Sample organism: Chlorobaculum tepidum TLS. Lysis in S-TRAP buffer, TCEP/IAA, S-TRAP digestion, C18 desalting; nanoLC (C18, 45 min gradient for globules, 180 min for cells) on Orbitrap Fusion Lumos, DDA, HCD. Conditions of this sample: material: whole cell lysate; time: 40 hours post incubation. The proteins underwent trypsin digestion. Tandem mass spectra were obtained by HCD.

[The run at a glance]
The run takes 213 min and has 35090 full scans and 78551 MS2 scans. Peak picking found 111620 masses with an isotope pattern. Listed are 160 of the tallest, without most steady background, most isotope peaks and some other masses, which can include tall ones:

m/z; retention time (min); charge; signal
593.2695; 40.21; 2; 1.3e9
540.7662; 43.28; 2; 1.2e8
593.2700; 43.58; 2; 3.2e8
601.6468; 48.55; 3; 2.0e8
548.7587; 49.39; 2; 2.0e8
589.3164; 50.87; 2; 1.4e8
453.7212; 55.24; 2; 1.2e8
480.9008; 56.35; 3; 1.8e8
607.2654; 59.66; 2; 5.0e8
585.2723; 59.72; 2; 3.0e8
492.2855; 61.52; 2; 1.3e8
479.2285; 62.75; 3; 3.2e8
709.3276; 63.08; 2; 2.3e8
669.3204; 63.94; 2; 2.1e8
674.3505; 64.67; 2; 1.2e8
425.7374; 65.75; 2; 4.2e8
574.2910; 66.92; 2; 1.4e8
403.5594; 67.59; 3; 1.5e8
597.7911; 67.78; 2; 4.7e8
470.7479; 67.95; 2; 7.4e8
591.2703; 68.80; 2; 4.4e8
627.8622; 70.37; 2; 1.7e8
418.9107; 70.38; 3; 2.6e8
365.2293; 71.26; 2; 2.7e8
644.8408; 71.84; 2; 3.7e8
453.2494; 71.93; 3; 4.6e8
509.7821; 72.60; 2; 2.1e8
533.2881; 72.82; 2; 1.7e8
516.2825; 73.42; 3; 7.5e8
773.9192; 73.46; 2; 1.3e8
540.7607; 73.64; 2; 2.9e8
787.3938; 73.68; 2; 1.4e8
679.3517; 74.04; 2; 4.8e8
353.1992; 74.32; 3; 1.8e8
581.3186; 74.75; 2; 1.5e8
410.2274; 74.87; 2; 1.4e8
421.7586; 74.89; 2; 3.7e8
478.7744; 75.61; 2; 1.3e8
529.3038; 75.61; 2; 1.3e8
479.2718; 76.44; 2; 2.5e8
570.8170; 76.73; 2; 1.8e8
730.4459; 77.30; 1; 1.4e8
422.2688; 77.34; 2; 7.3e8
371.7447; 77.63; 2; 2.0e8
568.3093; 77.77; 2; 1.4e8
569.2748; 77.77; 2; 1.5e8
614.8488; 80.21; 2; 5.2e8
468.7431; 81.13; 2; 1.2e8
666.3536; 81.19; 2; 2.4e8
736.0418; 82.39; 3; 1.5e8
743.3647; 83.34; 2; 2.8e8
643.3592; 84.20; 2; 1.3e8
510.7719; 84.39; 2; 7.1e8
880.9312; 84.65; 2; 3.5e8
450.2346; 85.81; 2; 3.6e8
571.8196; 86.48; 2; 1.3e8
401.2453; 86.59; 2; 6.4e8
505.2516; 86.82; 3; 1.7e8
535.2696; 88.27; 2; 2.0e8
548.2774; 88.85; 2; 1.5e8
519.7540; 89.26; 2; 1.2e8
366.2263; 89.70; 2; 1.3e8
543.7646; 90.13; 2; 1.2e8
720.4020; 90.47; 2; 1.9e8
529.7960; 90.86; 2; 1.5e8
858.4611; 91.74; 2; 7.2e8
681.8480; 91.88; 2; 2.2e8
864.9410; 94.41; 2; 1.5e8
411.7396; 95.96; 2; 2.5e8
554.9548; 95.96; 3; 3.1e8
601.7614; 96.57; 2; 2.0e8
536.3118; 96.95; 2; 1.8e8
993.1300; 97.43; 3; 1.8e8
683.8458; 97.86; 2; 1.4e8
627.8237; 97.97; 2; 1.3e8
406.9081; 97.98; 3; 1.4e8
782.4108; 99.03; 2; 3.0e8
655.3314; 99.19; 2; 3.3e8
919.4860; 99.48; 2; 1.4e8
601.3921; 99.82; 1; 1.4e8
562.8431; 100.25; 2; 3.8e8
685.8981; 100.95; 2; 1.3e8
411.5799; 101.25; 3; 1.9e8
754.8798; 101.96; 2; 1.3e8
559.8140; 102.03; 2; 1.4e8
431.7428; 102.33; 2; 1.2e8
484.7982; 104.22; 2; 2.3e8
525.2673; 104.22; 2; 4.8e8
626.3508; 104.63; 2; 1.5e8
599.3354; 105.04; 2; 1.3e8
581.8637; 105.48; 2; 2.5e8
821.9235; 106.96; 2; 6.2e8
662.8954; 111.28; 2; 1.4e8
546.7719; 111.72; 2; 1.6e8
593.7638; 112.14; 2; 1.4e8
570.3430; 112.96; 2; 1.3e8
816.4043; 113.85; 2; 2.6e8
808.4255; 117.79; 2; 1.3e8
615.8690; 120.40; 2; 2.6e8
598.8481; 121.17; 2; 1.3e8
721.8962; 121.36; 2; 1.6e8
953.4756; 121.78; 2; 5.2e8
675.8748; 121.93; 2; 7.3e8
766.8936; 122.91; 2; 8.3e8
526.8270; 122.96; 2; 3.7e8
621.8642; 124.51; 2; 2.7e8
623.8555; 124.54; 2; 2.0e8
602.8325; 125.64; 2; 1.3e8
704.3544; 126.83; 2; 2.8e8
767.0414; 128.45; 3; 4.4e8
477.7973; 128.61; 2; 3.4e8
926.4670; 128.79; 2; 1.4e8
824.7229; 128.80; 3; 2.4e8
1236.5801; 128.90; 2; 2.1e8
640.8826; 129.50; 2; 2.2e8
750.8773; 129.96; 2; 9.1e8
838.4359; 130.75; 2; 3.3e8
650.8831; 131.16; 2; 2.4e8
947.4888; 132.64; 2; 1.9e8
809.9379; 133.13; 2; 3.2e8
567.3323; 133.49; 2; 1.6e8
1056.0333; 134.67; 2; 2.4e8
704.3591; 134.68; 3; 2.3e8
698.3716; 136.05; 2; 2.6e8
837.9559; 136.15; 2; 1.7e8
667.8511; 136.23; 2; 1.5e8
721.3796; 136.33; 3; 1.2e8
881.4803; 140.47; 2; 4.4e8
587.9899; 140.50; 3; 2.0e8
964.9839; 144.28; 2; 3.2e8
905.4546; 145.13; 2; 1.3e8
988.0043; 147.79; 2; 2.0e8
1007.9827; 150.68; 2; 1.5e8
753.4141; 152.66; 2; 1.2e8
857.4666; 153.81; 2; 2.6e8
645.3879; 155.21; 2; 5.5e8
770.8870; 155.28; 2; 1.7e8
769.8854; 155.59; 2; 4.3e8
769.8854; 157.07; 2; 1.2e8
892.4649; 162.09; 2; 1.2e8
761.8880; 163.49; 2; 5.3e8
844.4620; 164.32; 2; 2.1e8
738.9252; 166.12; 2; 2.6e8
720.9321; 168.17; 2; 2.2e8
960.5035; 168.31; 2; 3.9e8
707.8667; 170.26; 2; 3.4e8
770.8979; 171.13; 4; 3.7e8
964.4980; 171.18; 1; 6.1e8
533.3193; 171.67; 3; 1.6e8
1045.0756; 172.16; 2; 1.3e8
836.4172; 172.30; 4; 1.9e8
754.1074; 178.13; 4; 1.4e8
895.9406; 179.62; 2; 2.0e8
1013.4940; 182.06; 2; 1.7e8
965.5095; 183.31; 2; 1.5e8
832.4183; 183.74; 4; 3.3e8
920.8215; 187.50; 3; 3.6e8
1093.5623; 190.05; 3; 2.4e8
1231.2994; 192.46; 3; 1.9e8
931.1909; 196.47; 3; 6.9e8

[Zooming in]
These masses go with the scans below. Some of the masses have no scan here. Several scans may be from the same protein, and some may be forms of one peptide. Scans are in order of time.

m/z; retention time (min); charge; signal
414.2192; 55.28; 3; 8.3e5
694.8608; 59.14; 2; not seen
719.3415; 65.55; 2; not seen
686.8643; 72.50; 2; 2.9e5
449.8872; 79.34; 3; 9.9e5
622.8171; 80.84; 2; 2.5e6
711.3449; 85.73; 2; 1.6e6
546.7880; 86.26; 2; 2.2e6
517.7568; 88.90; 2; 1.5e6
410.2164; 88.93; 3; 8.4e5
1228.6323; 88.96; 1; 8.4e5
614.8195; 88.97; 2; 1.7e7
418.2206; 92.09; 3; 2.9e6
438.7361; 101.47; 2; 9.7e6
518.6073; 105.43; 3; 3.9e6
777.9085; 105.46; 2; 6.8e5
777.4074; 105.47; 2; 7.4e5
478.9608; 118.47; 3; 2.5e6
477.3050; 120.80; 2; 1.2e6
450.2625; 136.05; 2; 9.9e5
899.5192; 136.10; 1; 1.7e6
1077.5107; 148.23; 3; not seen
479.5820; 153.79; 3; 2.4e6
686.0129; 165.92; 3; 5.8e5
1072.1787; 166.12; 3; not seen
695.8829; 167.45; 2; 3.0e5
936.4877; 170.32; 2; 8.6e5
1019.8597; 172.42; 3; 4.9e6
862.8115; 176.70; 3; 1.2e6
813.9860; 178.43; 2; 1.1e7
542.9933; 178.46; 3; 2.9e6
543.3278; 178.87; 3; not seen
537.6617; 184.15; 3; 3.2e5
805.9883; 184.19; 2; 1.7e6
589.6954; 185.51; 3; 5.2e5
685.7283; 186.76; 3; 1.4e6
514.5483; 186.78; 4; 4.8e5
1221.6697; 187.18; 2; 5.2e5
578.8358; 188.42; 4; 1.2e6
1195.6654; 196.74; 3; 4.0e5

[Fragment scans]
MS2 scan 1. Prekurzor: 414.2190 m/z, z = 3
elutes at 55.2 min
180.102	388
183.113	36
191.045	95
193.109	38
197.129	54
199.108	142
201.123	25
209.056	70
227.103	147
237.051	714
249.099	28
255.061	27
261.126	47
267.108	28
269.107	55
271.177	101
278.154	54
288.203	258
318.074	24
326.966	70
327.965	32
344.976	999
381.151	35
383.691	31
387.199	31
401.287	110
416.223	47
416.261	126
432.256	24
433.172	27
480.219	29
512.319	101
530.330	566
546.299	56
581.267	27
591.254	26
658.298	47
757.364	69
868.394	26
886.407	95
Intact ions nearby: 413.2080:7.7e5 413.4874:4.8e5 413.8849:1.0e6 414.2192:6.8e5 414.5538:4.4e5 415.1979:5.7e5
Annotated peaks: none
Call: no peptide assigned

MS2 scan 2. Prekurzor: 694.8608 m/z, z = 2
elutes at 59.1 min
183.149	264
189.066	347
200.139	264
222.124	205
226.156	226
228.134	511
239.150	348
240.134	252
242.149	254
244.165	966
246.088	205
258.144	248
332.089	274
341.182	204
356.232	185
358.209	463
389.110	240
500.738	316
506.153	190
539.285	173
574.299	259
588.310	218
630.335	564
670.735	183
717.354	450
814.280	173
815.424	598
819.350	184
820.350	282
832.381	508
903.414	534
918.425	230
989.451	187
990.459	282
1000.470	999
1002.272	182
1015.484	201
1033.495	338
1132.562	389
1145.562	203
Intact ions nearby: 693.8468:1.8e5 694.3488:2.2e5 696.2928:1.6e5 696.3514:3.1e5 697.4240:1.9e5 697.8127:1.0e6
Annotated peaks: 244.17 y2+, 358.21 y3+, 815.42 y8+, 1033.50 y9+, 1132.56 y10+, 356.23 b3+, 574.30 b4+, 918.43 b8+, 1145.56 b10+, 226.16 y2-H2O+, 341.18 y3-NH3+, 1015.48 y9-H2O+, 239.15 b2-H2O+, 240.13 b2-NH3+
Call: KQVW(diox)DASAINPK (0.90)

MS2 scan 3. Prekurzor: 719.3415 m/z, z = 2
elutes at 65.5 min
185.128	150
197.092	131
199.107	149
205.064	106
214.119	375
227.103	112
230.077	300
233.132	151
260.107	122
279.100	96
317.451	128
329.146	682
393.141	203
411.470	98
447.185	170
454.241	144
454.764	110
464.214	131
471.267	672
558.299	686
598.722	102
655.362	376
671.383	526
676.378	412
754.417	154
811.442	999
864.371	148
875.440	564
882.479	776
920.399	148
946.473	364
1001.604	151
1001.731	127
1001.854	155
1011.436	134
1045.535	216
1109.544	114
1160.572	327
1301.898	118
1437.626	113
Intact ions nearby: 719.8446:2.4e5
Annotated peaks: 471.27 y4+, 558.30 y5+, 671.38 y6+, 875.44 y8+, 946.47 y9+, 1109.54 y10+, 214.12 b2+, 329.15 b3+, 454.24 y4-NH3+, 754.42 y7-CH4SO+, 811.44 y8-CH4SO+, 882.48 y9-CH4SO+, 1045.54 y10-CH4SO+, 1160.57 y11-CH4SO+, 197.09 b2-NH3+, 393.14 internal-NDY
Call: VNDYAGM(ox)ISPQAR (0.99)

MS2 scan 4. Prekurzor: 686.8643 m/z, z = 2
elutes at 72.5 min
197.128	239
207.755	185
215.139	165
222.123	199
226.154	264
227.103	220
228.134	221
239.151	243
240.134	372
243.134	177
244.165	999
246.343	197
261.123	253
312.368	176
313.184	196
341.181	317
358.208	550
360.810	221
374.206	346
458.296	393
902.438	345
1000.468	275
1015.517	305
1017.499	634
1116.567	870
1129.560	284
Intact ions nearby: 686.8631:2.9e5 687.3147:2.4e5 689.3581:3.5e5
Annotated peaks: 244.17 y2+, 358.21 y3+, 1017.50 y9+, 1116.57 y10+, 902.44 b8+, 1015.52 b9+, 1129.56 b10+, 226.15 y2-H2O+, 341.18 y3-NH3+, 1000.47 y9-NH3+, 239.15 b2-H2O+, 240.13 b2-NH3+, 228.13 internal-QV
Call: KQVW(ox)DASAINPK (0.35); or something unlisted (0.65)

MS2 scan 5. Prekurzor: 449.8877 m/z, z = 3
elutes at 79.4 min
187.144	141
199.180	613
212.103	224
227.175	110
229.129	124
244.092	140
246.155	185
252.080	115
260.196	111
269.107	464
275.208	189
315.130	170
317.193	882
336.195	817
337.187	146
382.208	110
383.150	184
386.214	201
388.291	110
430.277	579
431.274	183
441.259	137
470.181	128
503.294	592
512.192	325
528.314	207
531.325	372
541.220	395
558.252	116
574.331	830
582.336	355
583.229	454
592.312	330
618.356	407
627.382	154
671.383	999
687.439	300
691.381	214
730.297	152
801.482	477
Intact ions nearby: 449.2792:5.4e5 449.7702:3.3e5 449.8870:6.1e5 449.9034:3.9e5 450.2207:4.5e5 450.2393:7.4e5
Annotated peaks: 246.16 y2+, 317.19 y3+, 430.28 y4+, 531.33 y5+, 618.36 y6+, 269.11 b2+, 383.15 b3+, 512.19 b4+, 583.23 b5+, 730.30 b6+, 229.13 y2-NH3+, 315.13 internal-NEA
Call: MHNEAFSTIAAR (0.99)

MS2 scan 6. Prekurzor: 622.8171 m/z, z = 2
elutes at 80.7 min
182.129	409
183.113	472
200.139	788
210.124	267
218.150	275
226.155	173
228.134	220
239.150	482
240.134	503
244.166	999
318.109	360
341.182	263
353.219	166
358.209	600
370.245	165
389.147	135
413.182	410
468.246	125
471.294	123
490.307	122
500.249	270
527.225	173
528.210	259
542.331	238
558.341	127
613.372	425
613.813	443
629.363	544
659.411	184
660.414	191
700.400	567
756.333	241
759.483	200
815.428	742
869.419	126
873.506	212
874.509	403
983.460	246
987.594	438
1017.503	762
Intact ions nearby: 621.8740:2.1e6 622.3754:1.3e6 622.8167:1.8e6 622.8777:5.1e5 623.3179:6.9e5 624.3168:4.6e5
Against scan 2, this peptide measures about 144.09 Da lighter. The peaks in common include scan 2's y2+, y3+ and y8+.
Annotated peaks: 244.17 y2+, 358.21 y3+, 471.29 y4+, 542.33 y5+, 629.36 y6+, 700.40 y7+, 815.43 y8+, 1017.50 y9+, 228.13 b2+, 226.16 y2-H2O+, 341.18 y3-NH3+, 500.25 y9-H2O++, 210.12 b2-H2O+, 413.18 b3-NH3+, 527.23 b4-H2O+, 528.21 b4-NH3+, 756.33 b7-H2O+, 869.42 b8-H2O+, 983.46 b9-H2O+, 200.14 a2+, 613.81 precursor-H2O++, 318.11 internal-W(ox)D, 389.15 internal-W(ox)DA
Call: QVW(ox)DASAINPK (0.90)

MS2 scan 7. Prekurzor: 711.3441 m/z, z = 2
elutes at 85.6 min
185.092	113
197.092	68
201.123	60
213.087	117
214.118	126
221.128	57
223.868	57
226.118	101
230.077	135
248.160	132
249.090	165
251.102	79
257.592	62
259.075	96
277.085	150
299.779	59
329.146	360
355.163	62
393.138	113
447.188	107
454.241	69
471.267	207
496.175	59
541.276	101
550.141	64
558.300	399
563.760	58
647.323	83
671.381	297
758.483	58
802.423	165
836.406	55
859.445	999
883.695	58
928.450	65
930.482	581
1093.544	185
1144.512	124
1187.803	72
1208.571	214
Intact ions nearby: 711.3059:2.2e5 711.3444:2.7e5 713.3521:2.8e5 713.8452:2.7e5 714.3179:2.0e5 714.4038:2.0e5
Relative to scan 3, the neutral mass is about 15.99 Da lighter. The peaks in common include that scan's b2+, b3+, y4+, y5+ and y6+. Shifted by that mass: that scan's y8+ to 859.45, y9+ to 930.48, y10+ to 1093.54.
Annotated peaks: 471.27 y4+, 558.30 y5+, 671.38 y6+, 802.42 y7+, 859.45 y8+, 930.48 y9+, 1093.54 y10+, 1208.57 y11+, 214.12 b2+, 329.15 b3+, 454.24 y4-NH3+, 541.28 y5-NH3+, 197.09 b2-NH3+, 185.09 internal-SP, 201.12 internal-IS, 226.12 internal-PQ, 230.08 internal-ND, 393.14 internal-NDY
Call: VNDYAGMISPQAR (0.99)

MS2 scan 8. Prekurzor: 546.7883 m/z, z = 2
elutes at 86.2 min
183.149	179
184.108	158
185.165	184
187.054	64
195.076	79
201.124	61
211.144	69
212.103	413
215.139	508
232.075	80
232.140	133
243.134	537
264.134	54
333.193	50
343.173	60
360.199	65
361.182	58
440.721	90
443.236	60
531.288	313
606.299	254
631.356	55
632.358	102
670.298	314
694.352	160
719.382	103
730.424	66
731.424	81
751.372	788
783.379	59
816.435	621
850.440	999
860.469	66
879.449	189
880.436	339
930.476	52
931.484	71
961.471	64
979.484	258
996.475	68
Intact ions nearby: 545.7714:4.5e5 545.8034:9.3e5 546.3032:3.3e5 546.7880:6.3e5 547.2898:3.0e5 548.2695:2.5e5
Annotated peaks: 232.14 y2+, 361.18 y3+, 531.29 y5+, 694.35 y6+, 751.37 y7+, 850.44 y8+, 979.48 y9+, 243.13 b2+, 343.17 y3-H2O+, 961.47 y9-H2O+, 215.14 a2+
Call: IEVGYGLEGR (0.99)

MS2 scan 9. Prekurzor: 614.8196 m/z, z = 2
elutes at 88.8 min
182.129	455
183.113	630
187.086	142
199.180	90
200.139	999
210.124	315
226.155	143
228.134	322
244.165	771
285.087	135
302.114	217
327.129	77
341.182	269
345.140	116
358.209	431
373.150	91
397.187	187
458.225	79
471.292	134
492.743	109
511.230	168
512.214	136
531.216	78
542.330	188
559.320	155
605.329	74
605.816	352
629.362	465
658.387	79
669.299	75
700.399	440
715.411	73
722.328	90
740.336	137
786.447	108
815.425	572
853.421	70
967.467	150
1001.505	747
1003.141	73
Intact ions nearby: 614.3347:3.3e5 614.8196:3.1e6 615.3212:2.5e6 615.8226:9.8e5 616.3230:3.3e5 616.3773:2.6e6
Compared with scan 6, the neutral mass is about 15.99 Da lighter. Recurring here: that scan's b2+, y2+, y3+, y4+, y5+, y6+, y7+ and y8+. Moved by the same mass: that scan's y9+ to 1001.51.
Annotated peaks: 244.17 y2+, 358.21 y3+, 471.29 y4+, 542.33 y5+, 629.36 y6+, 700.40 y7+, 815.43 y8+, 1001.51 y9+, 228.13 b2+, 226.16 y2-H2O+, 341.18 y3-NH3+, 492.74 y9-NH3++, 210.12 b2-H2O+, 397.19 b3-NH3+, 511.23 b4-H2O+, 512.21 b4-NH3+, 669.30 b6-H2O+, 740.34 b7-H2O+, 853.42 b8-H2O+, 967.47 b9-H2O+, 200.14 a2+, 605.82 precursor-H2O++, 302.11 internal-WD, 345.14 internal-DASA, 373.15 internal-WDA
Call: QVWDASAINPK (0.99)
Probably co-isolated: LMAHDENNEAGVGDLVR, charge 3, m/z 613.96; its peaks: 559.32 y5+, 658.39 y6+, 715.41 y7+, 786.45 y8+

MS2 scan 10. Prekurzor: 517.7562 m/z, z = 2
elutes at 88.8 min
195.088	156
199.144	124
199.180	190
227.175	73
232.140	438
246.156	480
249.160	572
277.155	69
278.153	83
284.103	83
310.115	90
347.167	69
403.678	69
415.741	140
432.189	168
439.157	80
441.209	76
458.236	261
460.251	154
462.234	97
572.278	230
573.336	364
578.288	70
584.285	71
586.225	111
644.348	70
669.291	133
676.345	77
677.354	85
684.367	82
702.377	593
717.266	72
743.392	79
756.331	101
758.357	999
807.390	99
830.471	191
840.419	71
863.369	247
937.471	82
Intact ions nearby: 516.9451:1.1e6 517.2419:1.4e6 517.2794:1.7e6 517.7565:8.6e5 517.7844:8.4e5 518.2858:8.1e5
Annotated peaks: 246.16 y2+, 458.24 y4+, 572.28 y5+, 758.36 y6+, 277.16 b2+, 441.21 y4-NH3+, 249.16 a2+
Call: YIWNPDAR (0.99)
Probably co-isolated: GFKEIIDGR, charge 2, m/z 517.78; its peaks: 232.14 y2+, 347.17 y3+, 460.25 y4+, 462.23 b4+, 573.34 y5+, 702.38 y6+, 830.47 y7+

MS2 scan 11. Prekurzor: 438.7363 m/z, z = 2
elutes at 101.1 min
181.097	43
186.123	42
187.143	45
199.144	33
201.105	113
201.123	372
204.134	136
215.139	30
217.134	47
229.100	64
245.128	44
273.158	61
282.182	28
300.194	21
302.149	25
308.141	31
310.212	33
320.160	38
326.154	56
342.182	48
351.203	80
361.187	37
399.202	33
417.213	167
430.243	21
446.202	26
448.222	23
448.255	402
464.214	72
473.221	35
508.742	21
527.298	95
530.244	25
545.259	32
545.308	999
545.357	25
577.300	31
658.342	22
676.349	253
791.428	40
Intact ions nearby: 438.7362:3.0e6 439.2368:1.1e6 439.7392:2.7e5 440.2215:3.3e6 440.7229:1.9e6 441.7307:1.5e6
Annotated peaks: 204.13 y2+, 351.20 y3+, 448.26 y4+, 545.31 y5+, 273.16 y5++, 676.35 y6+, 201.12 b2+, 186.12 y2-H2O+, 430.24 y4-H2O+, 201.11 internal-MP-CO, 217.13 internal-PF-CO, 229.10 internal-MP, 245.13 internal-PF, 302.15 internal-PFG, 326.15 internal-MPP, 342.18 internal-PPF, 399.20 internal-PPFG, 473.22 internal-MPPF
Call: SIMPPFGK (0.99)

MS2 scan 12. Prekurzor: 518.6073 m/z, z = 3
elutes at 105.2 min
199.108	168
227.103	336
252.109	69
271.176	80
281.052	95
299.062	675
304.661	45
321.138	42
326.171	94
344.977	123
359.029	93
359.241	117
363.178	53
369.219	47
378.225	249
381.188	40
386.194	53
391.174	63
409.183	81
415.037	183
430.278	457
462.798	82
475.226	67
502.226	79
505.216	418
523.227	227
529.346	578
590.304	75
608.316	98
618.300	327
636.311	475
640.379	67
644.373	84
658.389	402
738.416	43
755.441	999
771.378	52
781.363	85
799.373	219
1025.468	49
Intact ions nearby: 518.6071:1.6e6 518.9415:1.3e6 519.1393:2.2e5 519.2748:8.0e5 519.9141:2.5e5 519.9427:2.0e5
Annotated peaks: 359.24 y3+, 430.28 y4+, 529.35 y5+, 658.39 y6+, 755.44 y7+, 378.23 y7++, 409.18 b4+, 523.23 b5+, 636.31 b6+, 799.37 b7+, 1025.47 b9+, 271.18 y2-NH3+, 640.38 y6-H2O+, 738.42 y7-NH3+, 369.22 y7-H2O++, 391.17 b4-H2O+, 505.22 b5-H2O+, 618.30 b6-H2O+, 781.36 b7-H2O+, 381.19 a4+, 608.32 a6+, 771.38 a7+, 199.11 internal-PE-CO, 227.10 internal-PE, 252.11 internal-HN, 326.17 internal-PEV
Call: EAAHNLYPEVAALR (0.99)

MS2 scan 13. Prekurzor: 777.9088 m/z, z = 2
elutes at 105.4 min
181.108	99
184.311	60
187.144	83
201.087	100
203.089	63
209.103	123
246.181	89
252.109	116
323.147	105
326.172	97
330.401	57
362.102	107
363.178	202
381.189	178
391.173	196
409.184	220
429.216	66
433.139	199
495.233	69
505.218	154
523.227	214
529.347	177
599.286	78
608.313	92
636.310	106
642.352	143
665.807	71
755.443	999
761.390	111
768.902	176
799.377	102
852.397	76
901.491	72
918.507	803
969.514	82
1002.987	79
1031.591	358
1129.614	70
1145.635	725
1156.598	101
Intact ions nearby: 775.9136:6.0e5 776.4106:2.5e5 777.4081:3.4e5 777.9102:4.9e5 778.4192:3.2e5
Annotated peaks: 529.35 y5+, 755.44 y7+, 918.51 y8+, 1031.59 y9+, 1145.64 y10+, 201.09 b2+, 409.18 b4+, 523.23 b5+, 636.31 b6+, 799.38 b7+, 391.17 b4-H2O+, 505.22 b5-H2O+, 381.19 a4+, 495.23 a5+, 608.31 a6+, 768.90 precursor-NH3++, 181.11 internal-AH-CO, 209.10 internal-AH, 252.11 internal-HN, 323.15 internal-AHN, 326.17 internal-PEV
Call: EAAHNLYPEVAALR as its M+1 isotope (0.90)

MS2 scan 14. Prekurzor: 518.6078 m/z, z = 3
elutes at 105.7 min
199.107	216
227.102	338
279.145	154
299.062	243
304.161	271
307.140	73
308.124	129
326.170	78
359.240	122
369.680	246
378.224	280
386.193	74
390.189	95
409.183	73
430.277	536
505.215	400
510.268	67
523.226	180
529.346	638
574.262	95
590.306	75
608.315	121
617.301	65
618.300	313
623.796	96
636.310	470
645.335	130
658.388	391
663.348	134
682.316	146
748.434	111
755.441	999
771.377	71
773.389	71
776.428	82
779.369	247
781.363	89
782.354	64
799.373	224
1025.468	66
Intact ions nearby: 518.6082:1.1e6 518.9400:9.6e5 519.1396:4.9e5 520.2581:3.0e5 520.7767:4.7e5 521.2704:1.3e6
Same precursor as scan 12. Recurring here: scan 12's b7+, b9+, y3+, y4+, y5+, y6+, y7+ and y7++.
Annotated peaks: 359.24 y3+, 430.28 y4+, 529.35 y5+, 658.39 y6+, 755.44 y7+, 378.22 y7++, 409.18 b4+, 523.23 b5+, 636.31 b6+, 799.37 b7+, 1025.47 b9+, 505.22 b5-H2O+, 618.30 b6-H2O+, 781.36 b7-H2O+, 782.35 b7-NH3+, 608.32 a6+, 771.38 a7+, 199.11 internal-PE-CO, 227.10 internal-PE, 326.17 internal-PEV
Call: EAAHNLYPEVAALR (0.99)
Probably co-isolated: RELYTIPGDTFSR, charge 3, m/z 518.94; its peaks: 510.27 y4+, 663.35 b5+, 682.32 y6+, 776.43 b6+, 779.37 y7+

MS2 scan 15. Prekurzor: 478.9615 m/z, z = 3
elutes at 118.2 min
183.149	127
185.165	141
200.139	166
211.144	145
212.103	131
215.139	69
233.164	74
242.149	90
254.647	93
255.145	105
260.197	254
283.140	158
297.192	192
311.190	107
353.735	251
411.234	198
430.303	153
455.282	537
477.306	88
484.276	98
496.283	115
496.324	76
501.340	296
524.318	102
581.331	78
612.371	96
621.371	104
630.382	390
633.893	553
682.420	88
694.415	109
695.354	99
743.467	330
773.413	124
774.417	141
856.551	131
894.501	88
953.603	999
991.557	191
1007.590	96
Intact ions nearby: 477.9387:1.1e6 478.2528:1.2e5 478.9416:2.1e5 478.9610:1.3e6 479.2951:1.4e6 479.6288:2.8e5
Annotated peaks: 260.20 y2+, 430.30 y4+, 501.34 y5+, 630.38 y6+, 743.47 y7+, 856.55 y8+, 953.60 y9+, 477.31 y9++, 633.89 y13++, 682.42 y14++, 455.28 y14+++, 283.14 b4+, 612.37 y6-H2O+, 255.15 a4+, 183.15 internal-PL-CO, 200.14 internal-AK, 211.14 internal-PL, 212.10 internal-PGG, 242.15 internal-AGL, 297.19 internal-AKP, 411.23 internal-PGGAK, 581.33 internal-PLIEAG
Call: APGGAKPLIEAGLLK (0.99)

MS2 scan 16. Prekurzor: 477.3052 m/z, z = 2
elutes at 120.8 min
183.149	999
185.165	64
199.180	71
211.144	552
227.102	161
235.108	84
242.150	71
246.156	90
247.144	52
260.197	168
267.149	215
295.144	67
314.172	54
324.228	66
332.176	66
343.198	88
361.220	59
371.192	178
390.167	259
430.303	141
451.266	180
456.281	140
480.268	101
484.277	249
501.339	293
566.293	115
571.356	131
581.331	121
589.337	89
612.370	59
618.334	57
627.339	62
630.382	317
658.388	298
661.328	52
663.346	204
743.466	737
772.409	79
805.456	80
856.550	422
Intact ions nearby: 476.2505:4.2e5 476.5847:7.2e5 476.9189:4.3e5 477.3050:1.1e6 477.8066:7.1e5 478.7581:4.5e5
Compared with scan 15, this peptide measures about 481.27 Da lighter. The peaks in common include scan 15's y2+, y4+, y5+, y6+, y7+ and y8+.
Annotated peaks: 260.20 y2+, 430.30 y4+, 501.34 y5+, 630.38 y6+, 743.47 y7+, 856.55 y8+, 211.14 b2+, 324.23 b3+, 581.33 b6+, 612.37 y6-H2O+, 183.15 a2+, 242.15 internal-AGL, 314.17 internal-IEA, 371.19 internal-IEAG
Call: PLIEAGLLK (0.99)

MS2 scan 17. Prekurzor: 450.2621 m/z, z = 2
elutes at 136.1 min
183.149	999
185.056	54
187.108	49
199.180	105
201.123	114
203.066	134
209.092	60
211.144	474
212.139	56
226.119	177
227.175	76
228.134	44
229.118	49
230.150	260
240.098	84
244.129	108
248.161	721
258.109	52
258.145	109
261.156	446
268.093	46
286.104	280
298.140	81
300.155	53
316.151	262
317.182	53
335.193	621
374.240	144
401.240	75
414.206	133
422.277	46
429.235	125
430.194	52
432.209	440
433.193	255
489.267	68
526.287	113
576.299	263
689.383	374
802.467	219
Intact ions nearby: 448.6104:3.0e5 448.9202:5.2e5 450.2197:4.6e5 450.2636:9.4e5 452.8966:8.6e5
Annotated peaks: 261.16 y2+, 374.24 y3+, 489.27 y4+, 227.18 b2+, 526.29 b5+, 244.13 y2-NH3+, 199.18 a2+
Call: ILSPDLNK (0.85); or something unlisted (0.15)

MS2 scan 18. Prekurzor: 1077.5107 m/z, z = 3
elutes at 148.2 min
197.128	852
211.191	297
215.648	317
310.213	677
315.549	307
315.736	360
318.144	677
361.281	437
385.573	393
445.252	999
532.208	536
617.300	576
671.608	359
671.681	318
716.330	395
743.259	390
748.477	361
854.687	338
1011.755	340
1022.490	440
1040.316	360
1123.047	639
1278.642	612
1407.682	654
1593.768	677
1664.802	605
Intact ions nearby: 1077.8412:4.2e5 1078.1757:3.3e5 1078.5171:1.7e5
Annotated peaks: 445.25 y4+, 617.30 y6+, 1022.49 y9+, 1278.64 y12+, 1407.68 y13+, 1593.77 y14+, 1664.80 y15+, 318.14 b3+, 197.13 internal-PV, 310.21 internal-PVL, 532.21 internal-PAM(ox)TD
Call: GYPVLYNDPAM(ox)TDLAWEAGKEYLGDGNVR (0.90)

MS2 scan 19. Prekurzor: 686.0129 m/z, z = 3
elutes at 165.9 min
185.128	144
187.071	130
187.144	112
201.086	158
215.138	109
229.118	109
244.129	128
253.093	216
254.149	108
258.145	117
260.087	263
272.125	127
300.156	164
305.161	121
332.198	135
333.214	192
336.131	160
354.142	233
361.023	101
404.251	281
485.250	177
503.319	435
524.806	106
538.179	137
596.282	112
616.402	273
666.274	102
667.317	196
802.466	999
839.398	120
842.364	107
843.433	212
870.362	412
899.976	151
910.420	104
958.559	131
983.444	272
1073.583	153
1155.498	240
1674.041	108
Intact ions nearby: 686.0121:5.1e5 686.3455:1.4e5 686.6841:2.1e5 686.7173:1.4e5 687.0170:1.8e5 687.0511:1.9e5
Annotated peaks: 333.21 y3+, 404.25 y4+, 503.32 y5+, 616.40 y6+, 802.47 y8+, 958.56 y10+, 1073.58 y11+, 260.09 b3+, 538.18 b5+, 666.27 b6+, 870.36 b8+, 983.44 b9+, 1155.50 b11+, 842.36 a8+, 185.13 internal-AI, 187.07 internal-DA, 229.12 internal-ID, 244.13 internal-DK, 258.15 internal-VAS, 272.13 internal-DGV, 300.16 internal-DAI
Call: SGDYDKGFIDGVDAIVASVK (0.99)

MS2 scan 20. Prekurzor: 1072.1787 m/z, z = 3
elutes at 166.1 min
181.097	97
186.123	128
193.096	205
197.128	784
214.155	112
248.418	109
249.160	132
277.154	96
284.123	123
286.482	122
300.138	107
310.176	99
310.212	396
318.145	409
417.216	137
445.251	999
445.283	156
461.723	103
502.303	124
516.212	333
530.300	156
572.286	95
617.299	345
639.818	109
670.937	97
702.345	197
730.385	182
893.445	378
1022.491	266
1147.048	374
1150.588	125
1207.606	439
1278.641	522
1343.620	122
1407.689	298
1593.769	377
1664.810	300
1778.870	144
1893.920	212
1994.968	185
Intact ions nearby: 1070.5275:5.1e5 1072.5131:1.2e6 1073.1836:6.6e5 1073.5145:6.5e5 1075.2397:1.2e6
Relative to scan 18, this peptide measures about 16.00 Da lighter. Shared peaks include that scan's b3+, y4+, y6+, y9+, y12+, y13+, y14+ and y15+.
Annotated peaks: 445.25 y4+, 617.30 y6+, 730.39 y7+, 893.45 y8+, 1022.49 y9+, 1150.59 y10+, 1207.61 y11+, 1278.64 y12+, 639.82 y12++, 1407.69 y13+, 1593.77 y14+, 1664.81 y15+, 1147.05 y21++, 318.15 b3+, 417.22 b4+, 530.30 b5+, 300.14 b3-H2O+, 193.10 a2+, 502.30 a5+, 186.12 internal-GK, 197.13 internal-PV, 249.16 internal-LY-CO, 277.15 internal-LY, 284.12 internal-DPA, 310.21 internal-PVL, 516.21 internal-PAMTD, 702.35 internal-PVLYND
Call: GYPVLYNDPAMTDLAWEAGKEYLGDGNVR (0.99)

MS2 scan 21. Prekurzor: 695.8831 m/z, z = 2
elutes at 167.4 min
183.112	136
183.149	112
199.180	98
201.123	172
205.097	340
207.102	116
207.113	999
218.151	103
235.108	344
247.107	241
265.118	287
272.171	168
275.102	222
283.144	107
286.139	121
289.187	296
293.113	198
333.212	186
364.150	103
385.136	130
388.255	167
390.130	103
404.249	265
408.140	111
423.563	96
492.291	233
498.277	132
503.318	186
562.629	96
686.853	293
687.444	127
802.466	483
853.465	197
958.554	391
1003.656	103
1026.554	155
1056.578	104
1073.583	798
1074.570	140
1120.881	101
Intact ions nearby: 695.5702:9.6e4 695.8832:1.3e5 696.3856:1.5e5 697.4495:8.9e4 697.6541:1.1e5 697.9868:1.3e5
Relative to scan 19, this peptide measures about 665.27 Da lighter. The peaks in common include scan 19's y3+, y4+, y5+, y8+, y10+ and y11+. Shifted by that mass: that scan's b8+ to 205.10 (b2+ here).
Annotated peaks: 333.21 y3+, 404.25 y4+, 503.32 y5+, 687.44 y7+, 802.47 y8+, 958.55 y10+, 1073.58 y11+, 205.10 b2+, 286.14 internal-IDG
Call: GFIDGVDAIVASVK (0.99)

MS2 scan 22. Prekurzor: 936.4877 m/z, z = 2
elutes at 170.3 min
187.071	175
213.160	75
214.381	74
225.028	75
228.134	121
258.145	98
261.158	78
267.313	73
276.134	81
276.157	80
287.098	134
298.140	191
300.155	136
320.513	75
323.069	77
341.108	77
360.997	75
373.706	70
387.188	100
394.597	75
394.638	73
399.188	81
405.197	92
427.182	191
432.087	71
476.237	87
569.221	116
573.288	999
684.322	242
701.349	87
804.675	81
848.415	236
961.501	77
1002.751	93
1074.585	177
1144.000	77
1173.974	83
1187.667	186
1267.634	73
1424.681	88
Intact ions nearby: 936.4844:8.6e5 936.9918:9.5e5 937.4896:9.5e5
Annotated peaks: 276.16 y2+, 405.20 y3+, 476.24 y4+, 573.29 y5+, 701.35 y6+, 848.42 y7+, 961.50 y8+, 1074.59 y9+, 1187.67 y10+, 187.07 b2+, 300.16 b3+, 258.15 y2-H2O+, 387.19 y3-H2O+, 684.32 y6-NH3+, 569.22 b6-NH3+, 213.16 internal-VL, 228.13 internal-LN, 261.16 internal-IF, 276.13 internal-FQ, 287.10 internal-NGD, 298.14 internal-PAE, 427.18 internal-PAEE
Call: DALNGDVLLIFQPAEEK (0.99)

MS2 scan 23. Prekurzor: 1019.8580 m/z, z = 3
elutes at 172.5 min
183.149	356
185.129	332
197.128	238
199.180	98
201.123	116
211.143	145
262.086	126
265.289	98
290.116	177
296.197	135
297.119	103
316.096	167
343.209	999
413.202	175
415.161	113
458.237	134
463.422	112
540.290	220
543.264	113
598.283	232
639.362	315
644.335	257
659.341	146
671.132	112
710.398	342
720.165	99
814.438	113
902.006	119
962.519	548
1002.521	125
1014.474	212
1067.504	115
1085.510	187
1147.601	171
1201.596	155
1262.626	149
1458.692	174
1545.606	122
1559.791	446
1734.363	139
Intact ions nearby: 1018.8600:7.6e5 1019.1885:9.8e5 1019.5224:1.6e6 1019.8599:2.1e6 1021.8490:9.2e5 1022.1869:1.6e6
Annotated peaks: 962.52 y8+, 1147.60 y10+, 1262.63 y11+, 1559.79 y14+, 185.13 b2+, 1014.47 b10+, 1085.51 b11+, 1067.50 b11-H2O+, 413.20 internal-PSLD, 598.28 internal-PSLDGQ
Call: ALEAEDGTQVAVLTVPSLDGQPIEEFSIK as its M+1 isotope (0.90)

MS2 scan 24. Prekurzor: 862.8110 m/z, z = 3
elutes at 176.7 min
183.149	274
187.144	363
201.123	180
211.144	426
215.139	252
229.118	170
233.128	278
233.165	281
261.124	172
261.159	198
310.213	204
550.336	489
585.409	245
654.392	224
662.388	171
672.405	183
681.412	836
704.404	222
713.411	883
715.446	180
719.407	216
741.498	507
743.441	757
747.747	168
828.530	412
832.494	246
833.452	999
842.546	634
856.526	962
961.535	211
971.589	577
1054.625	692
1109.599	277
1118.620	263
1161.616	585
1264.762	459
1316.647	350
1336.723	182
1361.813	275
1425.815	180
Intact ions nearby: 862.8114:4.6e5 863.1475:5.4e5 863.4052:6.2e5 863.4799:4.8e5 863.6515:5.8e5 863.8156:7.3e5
Annotated peaks: 585.41 y5+, 741.50 y7+, 842.55 y8+, 971.59 y9+, 1118.62 y10+, 1425.82 y13+, 713.41 y13++, 662.39 b6+, 719.41 b7+, 832.49 b8+, 961.54 b9+, 1161.62 b11+, 1054.63 y10-CH4SO+, 1264.76 y12-CH4SO+, 1361.81 y13-CH4SO+, 681.41 y13-CH4SO++, 704.40 y13-H2O++
Call: KYLSGLGIEAEPPLM(ox)ETGVIALLR (0.90)

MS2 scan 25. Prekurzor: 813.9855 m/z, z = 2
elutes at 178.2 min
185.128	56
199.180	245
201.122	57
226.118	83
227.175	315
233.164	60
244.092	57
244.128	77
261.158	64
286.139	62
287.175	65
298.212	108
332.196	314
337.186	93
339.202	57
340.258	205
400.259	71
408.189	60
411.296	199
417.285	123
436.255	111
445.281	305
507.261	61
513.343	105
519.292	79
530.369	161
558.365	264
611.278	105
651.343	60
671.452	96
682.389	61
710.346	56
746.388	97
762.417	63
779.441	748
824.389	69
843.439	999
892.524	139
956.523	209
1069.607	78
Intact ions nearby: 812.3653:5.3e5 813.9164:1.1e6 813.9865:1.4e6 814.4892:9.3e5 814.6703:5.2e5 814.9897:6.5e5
Annotated peaks: 261.16 y2+, 408.19 y3+, 507.26 y4+, 746.39 y7+, 843.44 y8+, 956.52 y9+, 1069.61 y10+, 227.18 b2+, 340.26 b3+, 411.30 b4+, 558.37 b5+, 671.45 b6+, 244.13 y2-NH3+, 682.39 y7-CH4SO+, 779.44 y8-CH4SO+, 892.52 y9-CH4SO+, 199.18 a2+, 530.37 a5+, 185.13 internal-LA, 298.21 internal-ILA, 332.20 internal-LAF, 337.19 internal-PPAA, 339.20 internal-PAAV, 436.26 internal-PPAAV, 445.28 internal-ILAF
Call: LILAFILPPAAVM(ox)NK (0.99)

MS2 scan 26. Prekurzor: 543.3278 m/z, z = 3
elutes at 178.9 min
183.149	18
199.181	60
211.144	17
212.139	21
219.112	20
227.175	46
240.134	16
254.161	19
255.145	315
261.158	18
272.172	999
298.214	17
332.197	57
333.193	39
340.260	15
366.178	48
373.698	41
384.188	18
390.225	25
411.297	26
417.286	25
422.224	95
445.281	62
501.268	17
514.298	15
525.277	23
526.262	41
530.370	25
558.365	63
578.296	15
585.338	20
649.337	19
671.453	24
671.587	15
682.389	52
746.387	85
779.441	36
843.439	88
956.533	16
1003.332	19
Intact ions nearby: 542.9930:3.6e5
Annotated peaks: 261.16 y2+, 578.30 y5+, 649.34 y6+, 746.39 y7+, 373.70 y7++, 843.44 y8+, 422.22 y8++, 956.53 y9+, 227.18 b2+, 340.26 b3+, 411.30 b4+, 558.37 b5+, 671.45 b6+, 514.30 y5-CH4SO+, 585.34 y6-CH4SO+, 682.39 y7-CH4SO+, 779.44 y8-CH4SO+, 390.23 y8-CH4SO++, 199.18 a2+, 530.37 a5+, 240.13 internal-PAA, 298.21 internal-ILA, 332.20 internal-LAF, 445.28 internal-ILAF
Call: LILAFILPPAAVM(ox)NK as its M+1 isotope (0.99)

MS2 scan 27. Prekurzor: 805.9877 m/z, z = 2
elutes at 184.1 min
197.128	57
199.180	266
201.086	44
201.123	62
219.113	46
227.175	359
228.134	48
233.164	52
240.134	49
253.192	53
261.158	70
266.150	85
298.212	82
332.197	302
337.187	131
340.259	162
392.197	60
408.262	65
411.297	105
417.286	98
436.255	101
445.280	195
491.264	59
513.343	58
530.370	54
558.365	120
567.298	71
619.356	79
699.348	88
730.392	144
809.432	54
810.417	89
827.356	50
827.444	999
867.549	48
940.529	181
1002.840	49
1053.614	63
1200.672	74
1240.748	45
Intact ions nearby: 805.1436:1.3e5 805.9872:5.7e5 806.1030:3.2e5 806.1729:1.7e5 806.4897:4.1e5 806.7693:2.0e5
Against scan 25, this peptide measures about 16.00 Da lighter. The peaks in common include that scan's b2+, b3+, b4+, b5+ and y2+. Moved by the same mass: that scan's y3+ to 392.20, y4+ to 491.26, y7+ to 730.39, y8+ to 827.44, y9+ to 940.53.
Annotated peaks: 261.16 y2+, 392.20 y3+, 491.26 y4+, 730.39 y7+, 827.44 y8+, 940.53 y9+, 1053.61 y10+, 1200.67 y11+, 227.18 b2+, 340.26 b3+, 411.30 b4+, 558.37 b5+, 810.42 y8-NH3+, 199.18 a2+, 530.37 a5+, 219.11 internal-AF, 240.13 internal-PAA, 266.15 internal-PPA, 298.21 internal-ILA, 332.20 internal-LAF, 337.19 internal-PPAA, 436.26 internal-PPAAV, 445.28 internal-ILAF, 567.30 internal-PPAAVM
Call: LILAFILPPAAVMNK (0.99)

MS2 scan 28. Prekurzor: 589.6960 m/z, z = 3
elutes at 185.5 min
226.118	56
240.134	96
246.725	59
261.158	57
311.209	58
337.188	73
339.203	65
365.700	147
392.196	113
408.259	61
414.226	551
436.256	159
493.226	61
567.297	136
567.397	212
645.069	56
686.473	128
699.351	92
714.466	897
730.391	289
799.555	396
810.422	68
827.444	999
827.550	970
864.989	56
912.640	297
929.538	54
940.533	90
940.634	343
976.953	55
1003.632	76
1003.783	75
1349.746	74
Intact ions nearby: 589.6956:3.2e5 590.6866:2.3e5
Compared with scan 27, this peptide measures about 156.11 Da heavier. The peaks in common include that scan's y2+, y3+, y7+, y8+ and y9+. Shifted by that mass: scan 27's b4+ to 567.40 (b5+ here), b5+ to 714.47 (b6+ here).
Annotated peaks: 261.16 y2+, 392.20 y3+, 730.39 y7+, 365.70 y7++, 827.44 y8+, 414.23 y8++, 940.53 y9+, 567.40 b5+, 714.47 b6+, 827.55 b7+, 940.63 b8+, 810.42 y8-NH3+, 686.47 a6+, 799.56 a7+, 912.64 a8+, 240.13 internal-PAA, 337.19 internal-PPAA, 339.20 internal-PAAV, 436.26 internal-PPAAV, 567.30 internal-PPAAVM
Call: RLILAFILPPAAVMNK (0.90)

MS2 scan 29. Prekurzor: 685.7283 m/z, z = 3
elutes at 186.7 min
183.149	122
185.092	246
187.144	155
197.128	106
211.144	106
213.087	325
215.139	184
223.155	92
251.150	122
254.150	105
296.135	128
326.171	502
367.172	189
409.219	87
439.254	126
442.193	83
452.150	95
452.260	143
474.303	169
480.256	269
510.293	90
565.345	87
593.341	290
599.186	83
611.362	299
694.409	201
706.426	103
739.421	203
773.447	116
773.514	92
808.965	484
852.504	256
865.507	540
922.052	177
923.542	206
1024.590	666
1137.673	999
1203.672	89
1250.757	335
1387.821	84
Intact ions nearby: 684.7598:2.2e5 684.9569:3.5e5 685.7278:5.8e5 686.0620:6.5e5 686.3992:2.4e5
Annotated peaks: 474.30 y4+, 611.36 y5+, 739.42 y6+, 852.50 y7+, 923.54 y8+, 1024.59 y9+, 1137.67 y10+, 1250.76 y11+, 1387.82 y12+, 694.41 y12++, 773.45 y14++, 808.97 y15++, 865.51 y16++, 922.05 y17++, 213.09 b2+, 326.17 b3+, 439.25 b4+, 510.29 b5+, 1203.67 b12+, 185.09 a2+, 183.15 internal-PI-CO, 187.14 internal-IT-CO, 197.13 internal-IT-H2O, 211.14 internal-PI, 215.14 internal-IT, 223.16 internal-HI-CO, 251.15 internal-HI, 296.14 internal-SAH, 367.17 internal-ASAH, 409.22 internal-SAHI
Call: DPILASAHIITALQHLVSR (0.99)

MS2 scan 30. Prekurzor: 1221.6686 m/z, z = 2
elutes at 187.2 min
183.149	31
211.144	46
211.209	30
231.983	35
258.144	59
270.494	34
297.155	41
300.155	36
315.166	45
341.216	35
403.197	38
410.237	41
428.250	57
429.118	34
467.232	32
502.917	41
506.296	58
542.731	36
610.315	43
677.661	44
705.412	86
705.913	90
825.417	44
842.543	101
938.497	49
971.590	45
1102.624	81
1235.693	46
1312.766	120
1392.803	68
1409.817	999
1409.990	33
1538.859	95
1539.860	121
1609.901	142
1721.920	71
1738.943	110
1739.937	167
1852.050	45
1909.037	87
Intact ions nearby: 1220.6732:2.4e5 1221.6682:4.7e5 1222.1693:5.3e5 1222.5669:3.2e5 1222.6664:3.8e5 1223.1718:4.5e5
Annotated peaks: 842.54 y8+, 971.59 y9+, 1102.62 y10+, 1312.77 y12+, 1409.82 y13+, 705.41 y13++, 1538.86 y14+, 1609.90 y15+, 1738.94 y16+, 1852.05 y17+, 1909.04 y18+, 1392.80 y13-NH3+, 1721.92 y16-NH3+, 403.20 b4-H2O+, 183.15 internal-PL-CO, 211.14 internal-PL, 258.14 internal-LSG, 300.16 internal-GIE, 315.17 internal-SGLG, 341.22 internal-GLGI, 705.91 y13++ iso1, 1539.86 y14+ iso1, 1739.94 y16+ iso1
Call: YLSGLGIEAEPPLMETGVIALLR (0.90)

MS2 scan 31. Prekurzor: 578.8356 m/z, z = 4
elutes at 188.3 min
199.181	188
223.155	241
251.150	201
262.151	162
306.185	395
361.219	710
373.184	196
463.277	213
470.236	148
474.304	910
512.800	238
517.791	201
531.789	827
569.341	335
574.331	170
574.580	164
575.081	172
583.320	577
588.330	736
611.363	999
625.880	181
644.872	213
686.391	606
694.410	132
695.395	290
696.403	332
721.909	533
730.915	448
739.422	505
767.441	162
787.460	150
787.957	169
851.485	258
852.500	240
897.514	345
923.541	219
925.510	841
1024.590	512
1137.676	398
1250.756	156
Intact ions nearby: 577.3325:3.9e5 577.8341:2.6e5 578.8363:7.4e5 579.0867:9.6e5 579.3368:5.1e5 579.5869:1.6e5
Compared with scan 29, the neutral mass is about 257.15 Da heavier. The peaks in common include scan 29's y5+, y6+, y7+, y8+, y9+, y10+, y11+ and y12++. Shifted by that mass: that scan's b2+ to 470.24 (b4+ here), b3+ to 583.32 (b5+ here), b4+ to 696.40 (b6+ here), b5+ to 767.44 (b7+ here).
Annotated peaks: 262.15 y2+, 361.22 y3+, 474.30 y4+, 611.36 y5+, 306.19 y5++, 739.42 y6+, 852.50 y7+, 923.54 y8+, 1024.59 y9+, 512.80 y9++, 1137.68 y10+, 569.34 y10++, 1250.76 y11+, 625.88 y11++, 694.41 y12++, 463.28 y12+++, 373.18 b3+, 470.24 b4+, 583.32 b5+, 696.40 b6+, 767.44 b7+, 925.51 b9+, 531.79 b10++, 588.33 b11++, 644.87 b12++, 695.40 b13++, 730.92 b14++, 787.46 b15++, 851.49 b16++, 686.39 b13-H2O++, 721.91 b14-H2O++, 897.51 a9+, 574.33 precursor-H2O++++, 574.58 precursor-NH3++++, 223.16 internal-HI-CO, 251.15 internal-HI, 787.96 b15++ iso1
Call: TRDPILASAHIITALQHLVSR (0.99)

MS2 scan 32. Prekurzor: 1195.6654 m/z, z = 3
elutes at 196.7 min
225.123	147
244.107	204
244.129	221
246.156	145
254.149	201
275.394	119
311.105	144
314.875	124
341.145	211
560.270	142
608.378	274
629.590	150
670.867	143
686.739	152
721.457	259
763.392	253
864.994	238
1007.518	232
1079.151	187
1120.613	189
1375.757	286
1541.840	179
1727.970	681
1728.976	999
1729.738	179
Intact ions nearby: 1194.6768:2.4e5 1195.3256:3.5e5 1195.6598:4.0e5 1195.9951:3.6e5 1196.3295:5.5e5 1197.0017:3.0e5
Annotated peaks: 763.39 y7+, 1007.52 y9+, 1120.61 y10+, 1375.76 y13+, 1727.97 y17+, 341.15 b4-H2O+, 254.15 internal-PGV, 1728.98 y17+ iso1
Call: EAGTIMLTGILTLWGWIPGVVAALIMISKEQSGK as its M+1 isotope (0.60); or something unlisted (0.40)

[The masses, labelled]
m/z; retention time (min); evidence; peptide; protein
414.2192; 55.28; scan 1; unknown; -
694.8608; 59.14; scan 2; KQVW(diox)DASAINPK; soxX
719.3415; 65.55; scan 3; VNDYAGM(ox)ISPQAR; TPM domain-containing protein (Q8KBJ7)
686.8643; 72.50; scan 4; KQVW(ox)DASAINPK (only a guess); soxX, if the peptide is right
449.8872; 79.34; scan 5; MHNEAFSTIAAR; Peptidase, M20/M25/M40 family (Q8KDJ8)
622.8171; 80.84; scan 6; QVW(ox)DASAINPK; soxX
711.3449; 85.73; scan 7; VNDYAGMISPQAR; TPM domain-containing protein (Q8KBJ7)
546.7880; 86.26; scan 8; IEVGYGLEGR; TPM domain-containing protein (Q8KBJ7)
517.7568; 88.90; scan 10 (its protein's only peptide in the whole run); YIWNPDAR; queE (rests on one peptide)
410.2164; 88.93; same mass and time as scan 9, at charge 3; QVWDASAINPK; soxX
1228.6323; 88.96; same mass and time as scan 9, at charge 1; QVWDASAINPK; soxX
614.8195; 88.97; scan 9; QVWDASAINPK; soxX
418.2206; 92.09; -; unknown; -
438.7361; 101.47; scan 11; SIMPPFGK; soxX
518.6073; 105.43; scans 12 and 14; EAAHNLYPEVAALR; Peptidase, M20/M25/M40 family (Q8KDJ8)
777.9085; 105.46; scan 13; EAAHNLYPEVAALR as its M+1 isotope; Peptidase, M20/M25/M40 family (Q8KDJ8)
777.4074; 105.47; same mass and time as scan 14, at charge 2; EAAHNLYPEVAALR; Peptidase, M20/M25/M40 family (Q8KDJ8)
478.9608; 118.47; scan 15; APGGAKPLIEAGLLK; Peptidase, M20/M25/M40 family (Q8KDJ8)
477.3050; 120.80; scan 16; PLIEAGLLK; Peptidase, M20/M25/M40 family (Q8KDJ8)
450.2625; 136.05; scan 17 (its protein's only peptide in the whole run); ILSPDLNK; Uncharacterized protein (Q8KBT3) (rests on one peptide)
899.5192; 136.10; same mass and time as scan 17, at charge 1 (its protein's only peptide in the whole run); ILSPDLNK; Uncharacterized protein (Q8KBT3) (rests on one peptide)
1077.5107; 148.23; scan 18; GYPVLYNDPAM(ox)TDLAWEAGKEYLGDGNVR; Peptidase, M20/M25/M40 family (Q8KDJ8)
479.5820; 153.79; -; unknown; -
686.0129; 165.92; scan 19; SGDYDKGFIDGVDAIVASVK; TPM domain-containing protein (Q8KBJ7)
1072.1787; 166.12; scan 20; GYPVLYNDPAMTDLAWEAGKEYLGDGNVR; Peptidase, M20/M25/M40 family (Q8KDJ8)
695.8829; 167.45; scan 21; GFIDGVDAIVASVK; TPM domain-containing protein (Q8KBJ7)
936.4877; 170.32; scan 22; DALNGDVLLIFQPAEEK; Peptidase, M20/M25/M40 family (Q8KDJ8)
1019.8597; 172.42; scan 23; ALEAEDGTQVAVLTVPSLDGQPIEEFSIK as its M+1 isotope; TPM domain-containing protein (Q8KBJ7)
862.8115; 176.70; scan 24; KYLSGLGIEAEPPLM(ox)ETGVIALLR; Peptidase, M20/M25/M40 family (Q8KDJ8)
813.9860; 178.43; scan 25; LILAFILPPAAVM(ox)NK; Ric1 protein (Q8KG87)
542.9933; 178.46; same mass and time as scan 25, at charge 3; LILAFILPPAAVM(ox)NK; Ric1 protein (Q8KG87)
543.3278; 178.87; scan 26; LILAFILPPAAVM(ox)NK as its M+1 isotope; Ric1 protein (Q8KG87)
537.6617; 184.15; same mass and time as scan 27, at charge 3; LILAFILPPAAVMNK; Ric1 protein (Q8KG87)
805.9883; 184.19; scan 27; LILAFILPPAAVMNK; Ric1 protein (Q8KG87)
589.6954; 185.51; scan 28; RLILAFILPPAAVMNK; Ric1 protein (Q8KG87)
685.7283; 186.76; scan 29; DPILASAHIITALQHLVSR; Peptidase, M20/M25/M40 family (Q8KDJ8)
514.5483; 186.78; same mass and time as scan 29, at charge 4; DPILASAHIITALQHLVSR; Peptidase, M20/M25/M40 family (Q8KDJ8)
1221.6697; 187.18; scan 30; YLSGLGIEAEPPLMETGVIALLR; Peptidase, M20/M25/M40 family (Q8KDJ8)
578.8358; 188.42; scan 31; TRDPILASAHIITALQHLVSR; Peptidase, M20/M25/M40 family (Q8KDJ8)
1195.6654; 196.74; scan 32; EAGTIMLTGILTLWGWIPGVVAALIMISKEQSGK as its M+1 isotope (uncertain); Ric1 protein (Q8KG87), if the peptide is right

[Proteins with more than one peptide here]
- Scans 2, 6, 9 and 11: 3 peptides of Sulfur oxidation protein SoxX (soxX, Q8KDN0). These scans cover residues 106-125 of its 144 residues. Scan 4 may belong here too.
- Scans 3, 7, 8, 19, 21 and 23: 5 peptides of TPM domain-containing protein (CT1790, Q8KBJ7). These scans cover residues 56-68, 77-105, 134-143 and 163-182 of its 269 residues.
- Scans 5, 12, 13, 14, 15, 16, 18, 20, 22, 24, 29, 30 and 31: 10 peptides of Peptidase, M20/M25/M40 family (CT1052, Q8KDJ8). These scans cover residues 1-12, 15-28, 50-73, 137-168, 220-240 and 311-339 of its 406 residues.
- Scans 25, 26, 27 and 28: 2 peptides of Ric1 protein (CT0081, Q8KG87). These scans cover residues 5-20 of its 58 residues. Scan 32 may belong here too.